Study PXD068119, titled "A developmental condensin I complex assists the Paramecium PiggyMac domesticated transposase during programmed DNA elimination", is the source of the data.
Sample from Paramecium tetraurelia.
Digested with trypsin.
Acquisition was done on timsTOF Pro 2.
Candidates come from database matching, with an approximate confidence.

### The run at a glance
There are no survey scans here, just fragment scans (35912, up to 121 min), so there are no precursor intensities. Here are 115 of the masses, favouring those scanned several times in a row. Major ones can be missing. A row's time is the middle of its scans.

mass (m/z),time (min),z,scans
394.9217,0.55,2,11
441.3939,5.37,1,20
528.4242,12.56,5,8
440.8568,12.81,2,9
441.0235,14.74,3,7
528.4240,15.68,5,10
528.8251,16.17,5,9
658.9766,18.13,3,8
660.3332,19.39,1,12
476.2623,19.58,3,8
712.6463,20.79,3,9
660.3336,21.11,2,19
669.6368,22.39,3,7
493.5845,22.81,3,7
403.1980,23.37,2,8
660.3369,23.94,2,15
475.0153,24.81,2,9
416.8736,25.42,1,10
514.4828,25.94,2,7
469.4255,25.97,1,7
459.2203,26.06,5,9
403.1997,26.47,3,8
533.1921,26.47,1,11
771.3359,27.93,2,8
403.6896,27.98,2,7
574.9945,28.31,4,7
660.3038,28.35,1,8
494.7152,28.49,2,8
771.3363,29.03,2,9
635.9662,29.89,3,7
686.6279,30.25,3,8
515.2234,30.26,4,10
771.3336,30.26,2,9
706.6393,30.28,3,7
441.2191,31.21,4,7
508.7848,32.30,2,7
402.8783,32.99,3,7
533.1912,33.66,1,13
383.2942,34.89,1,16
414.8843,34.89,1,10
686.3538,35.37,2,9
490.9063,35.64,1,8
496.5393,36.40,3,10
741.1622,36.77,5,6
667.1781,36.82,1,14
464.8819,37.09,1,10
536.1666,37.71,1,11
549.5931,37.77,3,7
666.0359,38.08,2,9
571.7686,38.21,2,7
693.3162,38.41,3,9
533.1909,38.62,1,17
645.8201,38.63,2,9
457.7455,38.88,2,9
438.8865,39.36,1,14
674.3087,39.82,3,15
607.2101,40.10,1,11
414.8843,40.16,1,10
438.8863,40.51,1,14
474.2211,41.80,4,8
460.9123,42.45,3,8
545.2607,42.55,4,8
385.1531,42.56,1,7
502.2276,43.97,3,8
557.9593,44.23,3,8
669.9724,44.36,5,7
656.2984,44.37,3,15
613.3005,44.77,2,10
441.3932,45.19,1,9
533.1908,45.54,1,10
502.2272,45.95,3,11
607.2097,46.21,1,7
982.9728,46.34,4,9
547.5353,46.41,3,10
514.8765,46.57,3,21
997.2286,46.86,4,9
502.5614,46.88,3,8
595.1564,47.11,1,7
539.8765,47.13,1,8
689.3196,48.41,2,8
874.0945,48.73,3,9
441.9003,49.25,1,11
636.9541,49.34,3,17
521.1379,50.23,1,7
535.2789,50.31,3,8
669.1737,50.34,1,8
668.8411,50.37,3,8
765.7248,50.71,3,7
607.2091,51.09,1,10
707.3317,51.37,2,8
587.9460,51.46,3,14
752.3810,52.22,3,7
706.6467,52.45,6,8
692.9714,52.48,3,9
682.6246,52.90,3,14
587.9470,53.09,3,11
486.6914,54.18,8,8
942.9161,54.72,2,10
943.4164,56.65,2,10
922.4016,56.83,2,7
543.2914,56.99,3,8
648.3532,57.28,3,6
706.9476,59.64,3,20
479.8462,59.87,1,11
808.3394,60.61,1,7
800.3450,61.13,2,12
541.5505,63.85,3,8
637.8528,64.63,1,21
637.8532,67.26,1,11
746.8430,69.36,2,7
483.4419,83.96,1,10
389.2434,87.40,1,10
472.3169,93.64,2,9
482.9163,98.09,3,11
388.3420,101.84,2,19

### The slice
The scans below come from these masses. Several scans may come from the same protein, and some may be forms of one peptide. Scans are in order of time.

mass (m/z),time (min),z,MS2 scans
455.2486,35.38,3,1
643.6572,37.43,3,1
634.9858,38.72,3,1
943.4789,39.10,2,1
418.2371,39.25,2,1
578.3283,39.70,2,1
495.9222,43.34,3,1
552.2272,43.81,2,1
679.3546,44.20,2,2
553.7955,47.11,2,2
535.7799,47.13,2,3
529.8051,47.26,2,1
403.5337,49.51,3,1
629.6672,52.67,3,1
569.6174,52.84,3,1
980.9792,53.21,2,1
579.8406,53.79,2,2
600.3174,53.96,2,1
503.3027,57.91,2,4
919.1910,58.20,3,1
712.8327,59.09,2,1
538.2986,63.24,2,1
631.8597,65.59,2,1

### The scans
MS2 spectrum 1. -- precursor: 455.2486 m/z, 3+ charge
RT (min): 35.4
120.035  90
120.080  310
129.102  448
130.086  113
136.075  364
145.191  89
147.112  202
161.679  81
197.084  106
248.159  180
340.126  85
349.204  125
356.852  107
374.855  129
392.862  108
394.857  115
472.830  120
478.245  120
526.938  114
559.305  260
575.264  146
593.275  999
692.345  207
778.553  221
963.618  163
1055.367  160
Peak assignments:
- y(1)-H2O, 129.102
- y(1)-NH3, 130.086
- y(1), 147.112
- y(2), 248.159
- y(3), 349.204
- y(4), 478.245
- b(5), 559.305
- y(5)-H2O, 575.264
- y(5), 593.275
- y(6), 692.345
Best match: TKLESLVDETTK, very high, 99%

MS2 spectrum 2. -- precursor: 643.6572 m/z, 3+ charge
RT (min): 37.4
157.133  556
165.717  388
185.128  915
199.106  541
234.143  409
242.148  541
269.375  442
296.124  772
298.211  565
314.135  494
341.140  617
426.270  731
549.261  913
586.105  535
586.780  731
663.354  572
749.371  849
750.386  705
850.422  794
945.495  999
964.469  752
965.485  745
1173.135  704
Peak assignments:
- a(2), 157.133
- b(2), 185.128
- y(2), 234.143
- internal IQ, 242.148
- internal PSE-H2O, 296.124
- b(3), 298.211
- internal PSE, 314.135
- b(4), 426.270
- y(5), 549.261
- y(11)-H2O²⁺, 586.780
- y(7), 749.371
- y(8), 850.422
- y(9), 964.469
- b(9), 965.485
Best match: IAIQPSEPENTSINSNSK, high, 90%

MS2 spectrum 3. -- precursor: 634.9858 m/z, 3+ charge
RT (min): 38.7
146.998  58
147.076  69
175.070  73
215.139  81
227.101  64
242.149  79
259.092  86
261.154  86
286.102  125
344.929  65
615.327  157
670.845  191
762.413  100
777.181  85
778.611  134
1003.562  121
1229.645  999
Peak assignments:
- a(2), 147.076
- b(2), 175.070
- internal PE, 227.101
- internal IQ, 242.149
- internal EE, 259.092
- y(2), 261.154
- b(3)-H2O, 286.102
- y(10)²⁺, 615.327
- y(11)-NH3²⁺, 670.845
- y(6), 762.413
- y(10), 1229.645
Best match: SSEEIQPEIQKPFENK, high, 90%

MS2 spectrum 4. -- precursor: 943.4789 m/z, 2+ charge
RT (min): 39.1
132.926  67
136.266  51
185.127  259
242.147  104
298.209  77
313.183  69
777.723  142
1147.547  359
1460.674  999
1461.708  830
Peak assignments:
- b(2), 185.127
- b(3), 298.209
- y(11), 1147.547
- y(14), 1460.674
Best match: IAIQPSEPENASINSTSK, low, 60%

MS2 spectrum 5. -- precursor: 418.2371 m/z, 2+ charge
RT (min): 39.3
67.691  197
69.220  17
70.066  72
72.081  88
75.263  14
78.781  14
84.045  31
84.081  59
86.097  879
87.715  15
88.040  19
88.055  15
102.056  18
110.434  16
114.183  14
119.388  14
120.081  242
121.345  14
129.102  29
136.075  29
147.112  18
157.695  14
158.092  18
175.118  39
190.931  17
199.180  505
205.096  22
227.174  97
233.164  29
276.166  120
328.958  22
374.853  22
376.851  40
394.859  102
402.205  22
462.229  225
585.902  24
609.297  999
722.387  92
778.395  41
Peak assignments:
- imm(E-H2O), 84.045
- imm(L/I), 86.097
- imm(E), 102.056
- imm(F), 120.081
- y(1)-NH3, 158.092
- y(1), 175.118
- a(2), 199.180
- internal FG, 205.096
- b(2), 227.174
- y(2), 276.166
- y(4), 462.229
- y(5), 609.297
- y(6), 722.387
Best match: LLFGETR, high, 95%

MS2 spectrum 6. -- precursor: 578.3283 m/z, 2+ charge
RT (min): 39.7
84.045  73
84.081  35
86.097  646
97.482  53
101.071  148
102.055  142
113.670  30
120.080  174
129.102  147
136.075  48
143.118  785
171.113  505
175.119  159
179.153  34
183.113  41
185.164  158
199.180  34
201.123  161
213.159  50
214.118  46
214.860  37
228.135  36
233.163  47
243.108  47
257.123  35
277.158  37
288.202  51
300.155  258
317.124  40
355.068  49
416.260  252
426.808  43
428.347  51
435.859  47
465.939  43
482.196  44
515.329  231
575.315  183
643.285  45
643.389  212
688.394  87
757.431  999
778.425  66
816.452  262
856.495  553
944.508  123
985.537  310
Peak assignments:
- imm(E-H2O), 84.045
- imm(L/I), 86.097
- imm(Q), 101.071
- imm(E), 102.055
- a(2), 143.118
- b(2), 171.113
- y(1), 175.119
- internal VN, 214.118
- internal QV, 228.135
- internal NQ, 243.108
- y(2), 288.202
- b(3), 300.155
- y(3), 416.260
- y(4), 515.329
- y(5), 643.389
- y(6), 757.431
- y(7), 856.495
- y(8), 985.537
Best match: GIEVNQVQIR, very high, 99%

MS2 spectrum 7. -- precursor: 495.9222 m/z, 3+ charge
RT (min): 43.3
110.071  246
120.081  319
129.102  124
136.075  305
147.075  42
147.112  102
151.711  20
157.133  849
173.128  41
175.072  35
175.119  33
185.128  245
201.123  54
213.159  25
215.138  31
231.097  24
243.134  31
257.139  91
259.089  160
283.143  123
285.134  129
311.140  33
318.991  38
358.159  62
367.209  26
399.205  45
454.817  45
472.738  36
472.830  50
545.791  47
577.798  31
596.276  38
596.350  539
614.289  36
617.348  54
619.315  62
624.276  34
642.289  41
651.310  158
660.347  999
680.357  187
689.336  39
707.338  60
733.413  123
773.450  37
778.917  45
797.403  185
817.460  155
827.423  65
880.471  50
Peak assignments:
- imm(H), 110.071
- imm(F), 120.081
- a(2), 157.133
- y(1), 175.119
- b(2), 185.128
- internal LE-CO, 215.138
- internal EE-CO, 231.097
- internal LE, 243.134
- internal FH-CO, 257.139
- internal EE, 259.089
- internal FH, 285.134
- internal EEV, 358.159
- y(6)-CH4SO²⁺, 367.209
- y(6)²⁺, 399.205
- y(7)²⁺, 472.738
- y(5)-CH4SO, 596.350
- y(10)-CH4SO²⁺, 619.315
- y(10)²⁺, 651.310
- y(5), 660.347
- b(6), 689.336
- y(6), 797.403
- y(7)-CH4SO, 880.471
Best match: ALEEVFHPIM(ox)QR, high, 90%

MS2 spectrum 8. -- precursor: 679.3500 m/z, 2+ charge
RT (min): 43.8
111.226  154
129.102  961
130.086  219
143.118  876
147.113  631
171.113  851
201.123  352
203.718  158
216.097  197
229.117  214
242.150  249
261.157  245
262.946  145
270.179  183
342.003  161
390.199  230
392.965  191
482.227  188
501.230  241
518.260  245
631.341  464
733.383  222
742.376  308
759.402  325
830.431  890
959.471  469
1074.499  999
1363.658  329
Peak assignments:
- y(1)-H2O, 129.102
- y(1)-NH3, 130.086
- a(2), 143.118
- y(1), 147.113
- b(2), 171.113
- internal ID-CO, 201.123
- internal ID, 229.117
- internal QL, 242.150
- y(2), 261.157
- y(3), 390.199
- y(4)-NH3, 501.230
- y(4), 518.260
- y(5), 631.341
- y(6)-NH3, 742.376
- y(6), 759.402
- y(7), 830.431
- y(8), 959.471
- y(9), 1074.499
Best match: GLIDEAQLQENK, very high, 99%

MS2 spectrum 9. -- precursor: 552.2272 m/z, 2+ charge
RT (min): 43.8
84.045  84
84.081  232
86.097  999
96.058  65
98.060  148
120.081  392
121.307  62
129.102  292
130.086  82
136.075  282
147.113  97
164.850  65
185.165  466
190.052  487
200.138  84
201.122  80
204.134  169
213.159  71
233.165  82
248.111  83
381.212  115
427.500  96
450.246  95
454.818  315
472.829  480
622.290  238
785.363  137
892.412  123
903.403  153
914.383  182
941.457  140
Peak assignments:
- imm(E-H2O), 84.045
- imm(F), 120.081
- imm(Y), 136.075
- b(1), 190.052
- y(3), 450.246
- y(5), 622.290
- y(6), 785.363
- y(7), 914.383
Best match: (ac)-M(ox)EYGDFQR, very high, 99%

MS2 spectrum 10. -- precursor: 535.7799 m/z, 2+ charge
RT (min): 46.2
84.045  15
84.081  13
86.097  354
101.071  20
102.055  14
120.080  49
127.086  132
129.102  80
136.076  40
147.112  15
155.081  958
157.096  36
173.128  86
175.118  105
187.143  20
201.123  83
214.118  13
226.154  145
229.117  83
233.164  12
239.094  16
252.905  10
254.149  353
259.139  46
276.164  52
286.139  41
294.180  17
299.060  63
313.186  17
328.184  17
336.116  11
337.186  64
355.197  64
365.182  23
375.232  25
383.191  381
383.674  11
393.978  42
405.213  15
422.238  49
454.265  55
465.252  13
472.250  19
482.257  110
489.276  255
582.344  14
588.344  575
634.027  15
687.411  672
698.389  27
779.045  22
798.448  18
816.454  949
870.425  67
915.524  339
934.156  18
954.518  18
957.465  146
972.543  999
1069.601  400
Peak assignments:
- imm(Q-NH3), 84.045
- imm(K-NH3), 84.081
- imm(L/I), 86.097
- imm(Q), 101.071
- imm(F), 120.080
- y(1)-H2O, 129.102
- imm(Y), 136.076
- y(1), 147.112
- a(2), 173.128
- b(2), 201.123
- y(2), 294.180
- y(3)-NH3, 405.213
- y(3), 422.238
- y(5), 698.389
- y(7), 870.425
- y(8), 957.465
Best match: LSGDYIQFK, high, 90%

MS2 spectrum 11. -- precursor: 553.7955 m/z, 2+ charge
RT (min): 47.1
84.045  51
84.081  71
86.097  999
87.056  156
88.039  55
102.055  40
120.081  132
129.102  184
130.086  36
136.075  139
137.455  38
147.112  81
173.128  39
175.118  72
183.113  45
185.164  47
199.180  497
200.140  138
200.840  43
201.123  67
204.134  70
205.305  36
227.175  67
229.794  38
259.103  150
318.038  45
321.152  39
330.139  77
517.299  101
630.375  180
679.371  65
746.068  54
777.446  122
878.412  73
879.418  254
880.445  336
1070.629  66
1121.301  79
Peak assignments:
- imm(E-H2O), 84.045
- imm(K-NH3), 84.081
- imm(L/I), 86.097
- imm(N), 87.056
- imm(E), 102.055
- imm(F), 120.081
- y(1)-H2O, 129.102
- y(1)-NH3, 130.086
- y(1), 147.112
- b(3), 259.103
- b(4), 330.139
- y(5), 517.299
- y(6), 630.375
- y(7), 777.446
Best match: SGNAFLGEALK, high, 95%

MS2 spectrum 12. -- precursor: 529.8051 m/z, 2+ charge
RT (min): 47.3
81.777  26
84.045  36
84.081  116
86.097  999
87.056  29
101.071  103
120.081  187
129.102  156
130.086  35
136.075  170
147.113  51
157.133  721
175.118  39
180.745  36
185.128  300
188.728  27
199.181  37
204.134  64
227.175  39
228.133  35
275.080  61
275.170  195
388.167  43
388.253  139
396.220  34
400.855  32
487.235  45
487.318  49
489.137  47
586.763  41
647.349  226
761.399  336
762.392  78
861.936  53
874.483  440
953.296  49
Peak assignments:
- imm(K-NH3), 84.081
- imm(L/I), 86.097
- imm(N), 87.056
- y(1)-H2O, 129.102
- y(1)-NH3, 130.086
- y(1), 147.113
- a(2), 157.133
- b(2), 185.128
- internal II-CO, 199.181
- y(2), 204.134
- internal II, 227.175
- internal IN, 228.133
- internal NC(cam), 275.080
- y(3), 275.170
- y(4), 388.253
- internal INC(cam)V, 487.235
- y(5), 487.318
- y(6), 647.349
- y(7), 761.399
- y(8), 874.483
Best match: AIINC(cam)VLAGK, very high, 99%

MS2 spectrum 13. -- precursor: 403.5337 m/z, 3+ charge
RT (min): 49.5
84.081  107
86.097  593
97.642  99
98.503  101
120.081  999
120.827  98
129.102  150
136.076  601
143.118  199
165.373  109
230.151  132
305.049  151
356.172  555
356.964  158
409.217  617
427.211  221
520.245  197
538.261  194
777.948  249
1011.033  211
Peak assignments:
- imm(F), 120.081
- b(3), 356.172
- y(3), 409.217
- b(4), 427.211
- y(4)-H2O, 520.245
- y(4), 538.261
Best match: AHFAFPEFSR, high, 90%

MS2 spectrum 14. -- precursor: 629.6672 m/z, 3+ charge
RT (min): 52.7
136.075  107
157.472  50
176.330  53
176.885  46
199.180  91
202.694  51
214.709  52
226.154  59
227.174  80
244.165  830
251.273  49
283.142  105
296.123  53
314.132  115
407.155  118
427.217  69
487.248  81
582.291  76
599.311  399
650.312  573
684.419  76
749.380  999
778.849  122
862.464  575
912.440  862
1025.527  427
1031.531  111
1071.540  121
Peak assignments:
- imm(Y), 136.075
- internal II-CO, 199.180
- y(2)-H2O, 226.154
- internal II, 227.174
- y(2), 244.165
- b(3)-H2O, 283.142
- internal PTD-H2O, 296.123
- internal PTD, 314.132
- internal YQD, 407.155
- internal LPTD, 427.217
- y(4), 487.248
- b(6)-NH3, 582.291
- b(6), 599.311
- y(5), 650.312
- y(6), 749.380
- y(7), 862.464
- b(9), 912.440
- b(10), 1025.527
Best match: GKDQGLPTDIIVYQDPK, high, 90%

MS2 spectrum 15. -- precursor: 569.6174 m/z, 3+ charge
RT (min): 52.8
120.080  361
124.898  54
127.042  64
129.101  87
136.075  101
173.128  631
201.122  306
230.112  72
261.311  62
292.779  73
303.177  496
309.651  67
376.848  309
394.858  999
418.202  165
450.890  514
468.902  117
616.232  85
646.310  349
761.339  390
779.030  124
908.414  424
Peak assignments:
- imm(F), 120.080
- a(2), 173.128
- b(2), 201.122
- internal TQ, 230.112
- y(2), 303.177
- y(3), 418.202
- y(5), 646.310
- y(6), 761.339
- y(7), 908.414
Best match: SIITQQQFDDIDQR, high, 90%

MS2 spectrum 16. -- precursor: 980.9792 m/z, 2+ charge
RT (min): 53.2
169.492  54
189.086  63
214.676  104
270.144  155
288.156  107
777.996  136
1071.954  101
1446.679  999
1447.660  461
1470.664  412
Peak assignments:
- b(2), 189.086
- b(3)-H2O, 270.144
- b(3), 288.156
- y(12), 1446.679
Best match: TSVLNPTEQC(cam)EAEIIEK, low, 60%

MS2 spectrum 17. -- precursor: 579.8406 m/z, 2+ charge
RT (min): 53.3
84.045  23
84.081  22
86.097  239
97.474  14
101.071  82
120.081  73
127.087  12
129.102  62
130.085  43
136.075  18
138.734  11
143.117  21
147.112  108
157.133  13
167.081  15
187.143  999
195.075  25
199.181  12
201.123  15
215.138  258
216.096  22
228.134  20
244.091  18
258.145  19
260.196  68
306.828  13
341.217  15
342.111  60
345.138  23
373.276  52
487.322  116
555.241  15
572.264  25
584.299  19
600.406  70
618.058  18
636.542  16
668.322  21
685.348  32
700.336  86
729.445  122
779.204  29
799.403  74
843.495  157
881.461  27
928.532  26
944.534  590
Peak assignments:
- imm(E-H2O), 84.045
- imm(K-NH3), 84.081
- imm(L/I), 86.097
- y(1)-H2O, 129.102
- y(1)-NH3, 130.085
- y(1), 147.112
- a(2), 187.143
- b(2), 215.138
- internal TN, 216.096
- internal IN, 228.134
- internal NE, 244.091
- y(2), 260.196
- internal INI, 341.217
- internal TNE, 345.138
- y(3), 373.276
- y(4), 487.322
- y(5), 600.406
- y(6), 729.445
- y(7), 843.495
- b(8)-H2O, 881.461
- y(8), 944.534
Best match: TLTNEINILK, very high, 99%

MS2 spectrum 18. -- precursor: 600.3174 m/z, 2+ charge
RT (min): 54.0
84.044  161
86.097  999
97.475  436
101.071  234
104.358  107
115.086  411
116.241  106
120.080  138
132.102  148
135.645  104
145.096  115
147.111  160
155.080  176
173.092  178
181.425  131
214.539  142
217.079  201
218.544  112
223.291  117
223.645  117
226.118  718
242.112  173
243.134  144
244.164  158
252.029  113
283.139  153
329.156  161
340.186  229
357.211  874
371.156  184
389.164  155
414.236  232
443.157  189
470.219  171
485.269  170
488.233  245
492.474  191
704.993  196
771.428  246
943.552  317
Peak assignments:
- imm(E-H2O), 84.044
- imm(L/I), 86.097
- imm(Q), 101.071
- y(1), 132.102
- a(2), 145.096
- b(2)-H2O, 155.080
- b(2), 173.092
- internal SE, 217.079
- internal PQ, 226.118
- b(3)-H2O, 242.112
- y(2)-NH3, 243.134
- internal GPQ, 283.139
- y(3)-NH3, 340.186
- y(3), 357.211
- b(4)-H2O, 371.156
- b(4), 389.164
- y(4), 414.236
- b(5)-H2O, 470.219
- y(5), 485.269
- b(5), 488.233
Best match: ATSEVINAGPQI, very high, 99%

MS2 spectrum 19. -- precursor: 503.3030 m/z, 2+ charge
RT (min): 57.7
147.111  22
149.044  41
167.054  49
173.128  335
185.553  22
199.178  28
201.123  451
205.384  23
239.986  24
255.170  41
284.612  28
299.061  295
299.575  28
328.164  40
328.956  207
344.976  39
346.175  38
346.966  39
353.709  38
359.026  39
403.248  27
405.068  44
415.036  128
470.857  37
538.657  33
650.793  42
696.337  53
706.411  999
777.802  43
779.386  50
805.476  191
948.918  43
Peak assignments:
- y(1), 147.111
- a(2), 173.128
- b(2), 201.123
- internal PTF-H2O, 328.164
- internal PTF, 346.175
- y(6)²⁺, 353.709
- y(7)²⁺, 403.248
- y(6), 706.411
- y(7), 805.476
Best match: SLVPTFITK, very low, 30%

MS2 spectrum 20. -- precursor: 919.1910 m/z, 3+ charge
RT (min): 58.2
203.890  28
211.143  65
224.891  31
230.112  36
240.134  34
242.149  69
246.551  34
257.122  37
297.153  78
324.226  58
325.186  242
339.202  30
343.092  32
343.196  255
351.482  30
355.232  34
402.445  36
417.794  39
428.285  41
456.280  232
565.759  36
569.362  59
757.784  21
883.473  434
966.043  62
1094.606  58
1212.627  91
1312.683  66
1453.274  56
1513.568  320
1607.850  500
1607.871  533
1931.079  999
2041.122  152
Peak assignments:
- internal PI, 211.143
- internal TQ, 230.112
- internal QL, 242.149
- internal QQ, 257.122
- internal PAQ, 297.153
- internal PII, 324.226
- b(3)-H2O, 325.186
- internal QPI, 339.202
- b(3), 343.196
- internal QLL, 355.232
- a(4), 428.285
- b(4), 456.280
- b(5), 569.362
- y(7), 883.473
- y(17)²⁺, 966.043
- y(14), 1607.871
- y(17), 1931.079
- y(18)-H2O, 2041.122
Best match: ITQLLQQPIIPAQVSNKPLNQQQR, high, 90%

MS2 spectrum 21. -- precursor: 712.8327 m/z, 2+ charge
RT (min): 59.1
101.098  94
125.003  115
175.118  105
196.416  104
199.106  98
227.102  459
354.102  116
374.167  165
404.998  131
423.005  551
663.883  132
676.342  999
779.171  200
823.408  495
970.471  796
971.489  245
Peak assignments:
- y(1), 175.118
- internal PE-CO, 199.106
- internal PE, 227.102
- y(5), 676.342
- y(6), 823.408
- y(7), 970.471
Best match: GGNPEFFPQEFR, high, 90%

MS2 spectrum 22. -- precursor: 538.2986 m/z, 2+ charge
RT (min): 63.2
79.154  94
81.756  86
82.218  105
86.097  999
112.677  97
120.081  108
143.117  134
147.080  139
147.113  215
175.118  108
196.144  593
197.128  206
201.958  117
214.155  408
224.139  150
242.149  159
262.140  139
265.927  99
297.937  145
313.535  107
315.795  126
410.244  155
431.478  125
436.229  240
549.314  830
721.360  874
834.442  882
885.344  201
Peak assignments:
- imm(L/I), 86.097
- imm(F), 120.081
- y(1), 175.118
- a(2), 214.155
- b(2)-H2O, 224.139
- b(2), 242.149
- y(3), 436.229
- y(4), 549.314
- y(6), 721.360
- y(7), 834.442
Best match: QILGDLFNR, very high, 99%

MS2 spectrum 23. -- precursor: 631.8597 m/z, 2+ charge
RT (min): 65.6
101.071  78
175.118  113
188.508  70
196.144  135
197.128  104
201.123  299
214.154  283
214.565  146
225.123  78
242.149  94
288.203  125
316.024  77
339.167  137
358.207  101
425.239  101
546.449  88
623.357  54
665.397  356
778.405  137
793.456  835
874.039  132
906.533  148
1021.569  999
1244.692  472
Peak assignments:
- a(1), 101.071
- y(1), 175.118
- a(2), 214.154
- b(2)-NH3, 225.123
- b(2), 242.149
- y(2), 288.203
- b(3)-H2O, 339.167
- y(5), 665.397
- y(6), 793.456
- y(7), 906.533
- y(8), 1021.569
Best match: QLDIQTLYLR, very high, 99%

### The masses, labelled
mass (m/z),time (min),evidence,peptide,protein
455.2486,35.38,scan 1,TKLESLVDETTK,Hsp70Pt01
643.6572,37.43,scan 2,IAIQPSEPENTSINSNSK,PiggyBac transposable element-derived protein domain-containing protein (A0DMT0)
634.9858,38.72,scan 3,SSEEIQPEIQKPFENK,PiggyBac transposable element-derived protein domain-containing protein (A0DMT0)
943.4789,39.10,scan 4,IAIQPSEPENASINSTSK (uncertain),"a variant or close relative of PiggyBac transposable element-derived protein domain-containing protein (A0DMT0), if the peptide is right"
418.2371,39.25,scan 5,LLFGETR,PiggyBac transposable element-derived protein domain-containing protein (A0DMT0)
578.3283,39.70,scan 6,GIEVNQVQIR,Uncharacterized protein (A0BPS1)
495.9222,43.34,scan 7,ALEEVFHPIM(ox)QR,Hsp70Pt01
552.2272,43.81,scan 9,(ac)-M(ox)EYGDFQR,ATP-dependent DNA helicase (A0C7G1)
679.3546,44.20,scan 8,GLIDEAQLQENK,C2H2-type domain-containing protein (A0E2A3)
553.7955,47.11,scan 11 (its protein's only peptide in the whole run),SGNAFLGEALK,uracil phosphoribosyltransferase (A0CTP7) (rests on one peptide)
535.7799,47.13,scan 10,LSGDYIQFK,non-specific serine/threonine protein kinase (A0CC42)
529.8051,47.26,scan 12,AIINC(cam)VLAGK,ATP-dependent DNA helicase (A0C7G1)
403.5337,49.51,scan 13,AHFAFPEFSR,AB hydrolase-1 domain-containing protein (A0D765)
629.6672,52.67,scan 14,GKDQGLPTDIIVYQDPK,non-specific serine/threonine protein kinase (A0CC42)
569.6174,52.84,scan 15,SIITQQQFDDIDQR,a variant or close relative of PiggyBac transposable element-derived protein domain-containing protein (A0DMT0)
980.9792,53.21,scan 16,TSVLNPTEQC(cam)EAEIIEK (uncertain),"Uncharacterized protein (A0BPS1), if the peptide is right"
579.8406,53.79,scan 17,TLTNEINILK,non-specific serine/threonine protein kinase (A0CC42)
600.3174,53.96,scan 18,ATSEVINAGPQI,phosphoenolpyruvate carboxykinase (ATP) (A0DD97)
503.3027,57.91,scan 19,SLVPTFITK (only a guess),"HSF-type DNA-binding domain-containing protein (A0C6Q7), if the peptide is right"
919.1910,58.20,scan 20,ITQLLQQPIIPAQVSNKPLNQQQR,PiggyBac transposable element-derived protein domain-containing protein (A0DMT0)
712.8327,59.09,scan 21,GGNPEFFPQEFR,non-specific serine/threonine protein kinase (A0CC42)
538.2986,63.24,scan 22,QILGDLFNR,ATP-dependent DNA helicase (A0C7G1)
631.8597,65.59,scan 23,QLDIQTLYLR,C2H2-type domain-containing protein (A0E2A3)

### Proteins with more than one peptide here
- Scans 1 and 7: 2 peptides of Chromosome undetermined scaffold_33, whole genome shotgun sequence (Hsp70Pt01, Q3SD87). These scans cover residues 569-580 and 599-610 of its 659 residues.
- Scans 2, 3, 5, 15 and 20: 5 peptides of PiggyBac transposable element-derived protein domain-containing protein (GSPATT00018551001, A0DMT0) or of its close relatives. Scan 4 may belong here too.
- Scans 8 and 23: 2 peptides of C2H2-type domain-containing protein (GSPATT00022592001, A0E2A3). These scans cover residues 339-348 and 498-509 of its 554 residues.
- Scans 9, 12 and 22: 3 peptides of ATP-dependent DNA helicase (GSPATT00035858001, A0C7G1). These scans cover residues 1-8, 97-106 and 195-203 of its 889 residues.
- Scans 10, 14, 17 and 21: 4 peptides of non-specific serine/threonine protein kinase (GSPATT00037143001, A0CC42). These scans cover residues 57-66, 250-261, 365-381 and 439-447 of its 472 residues.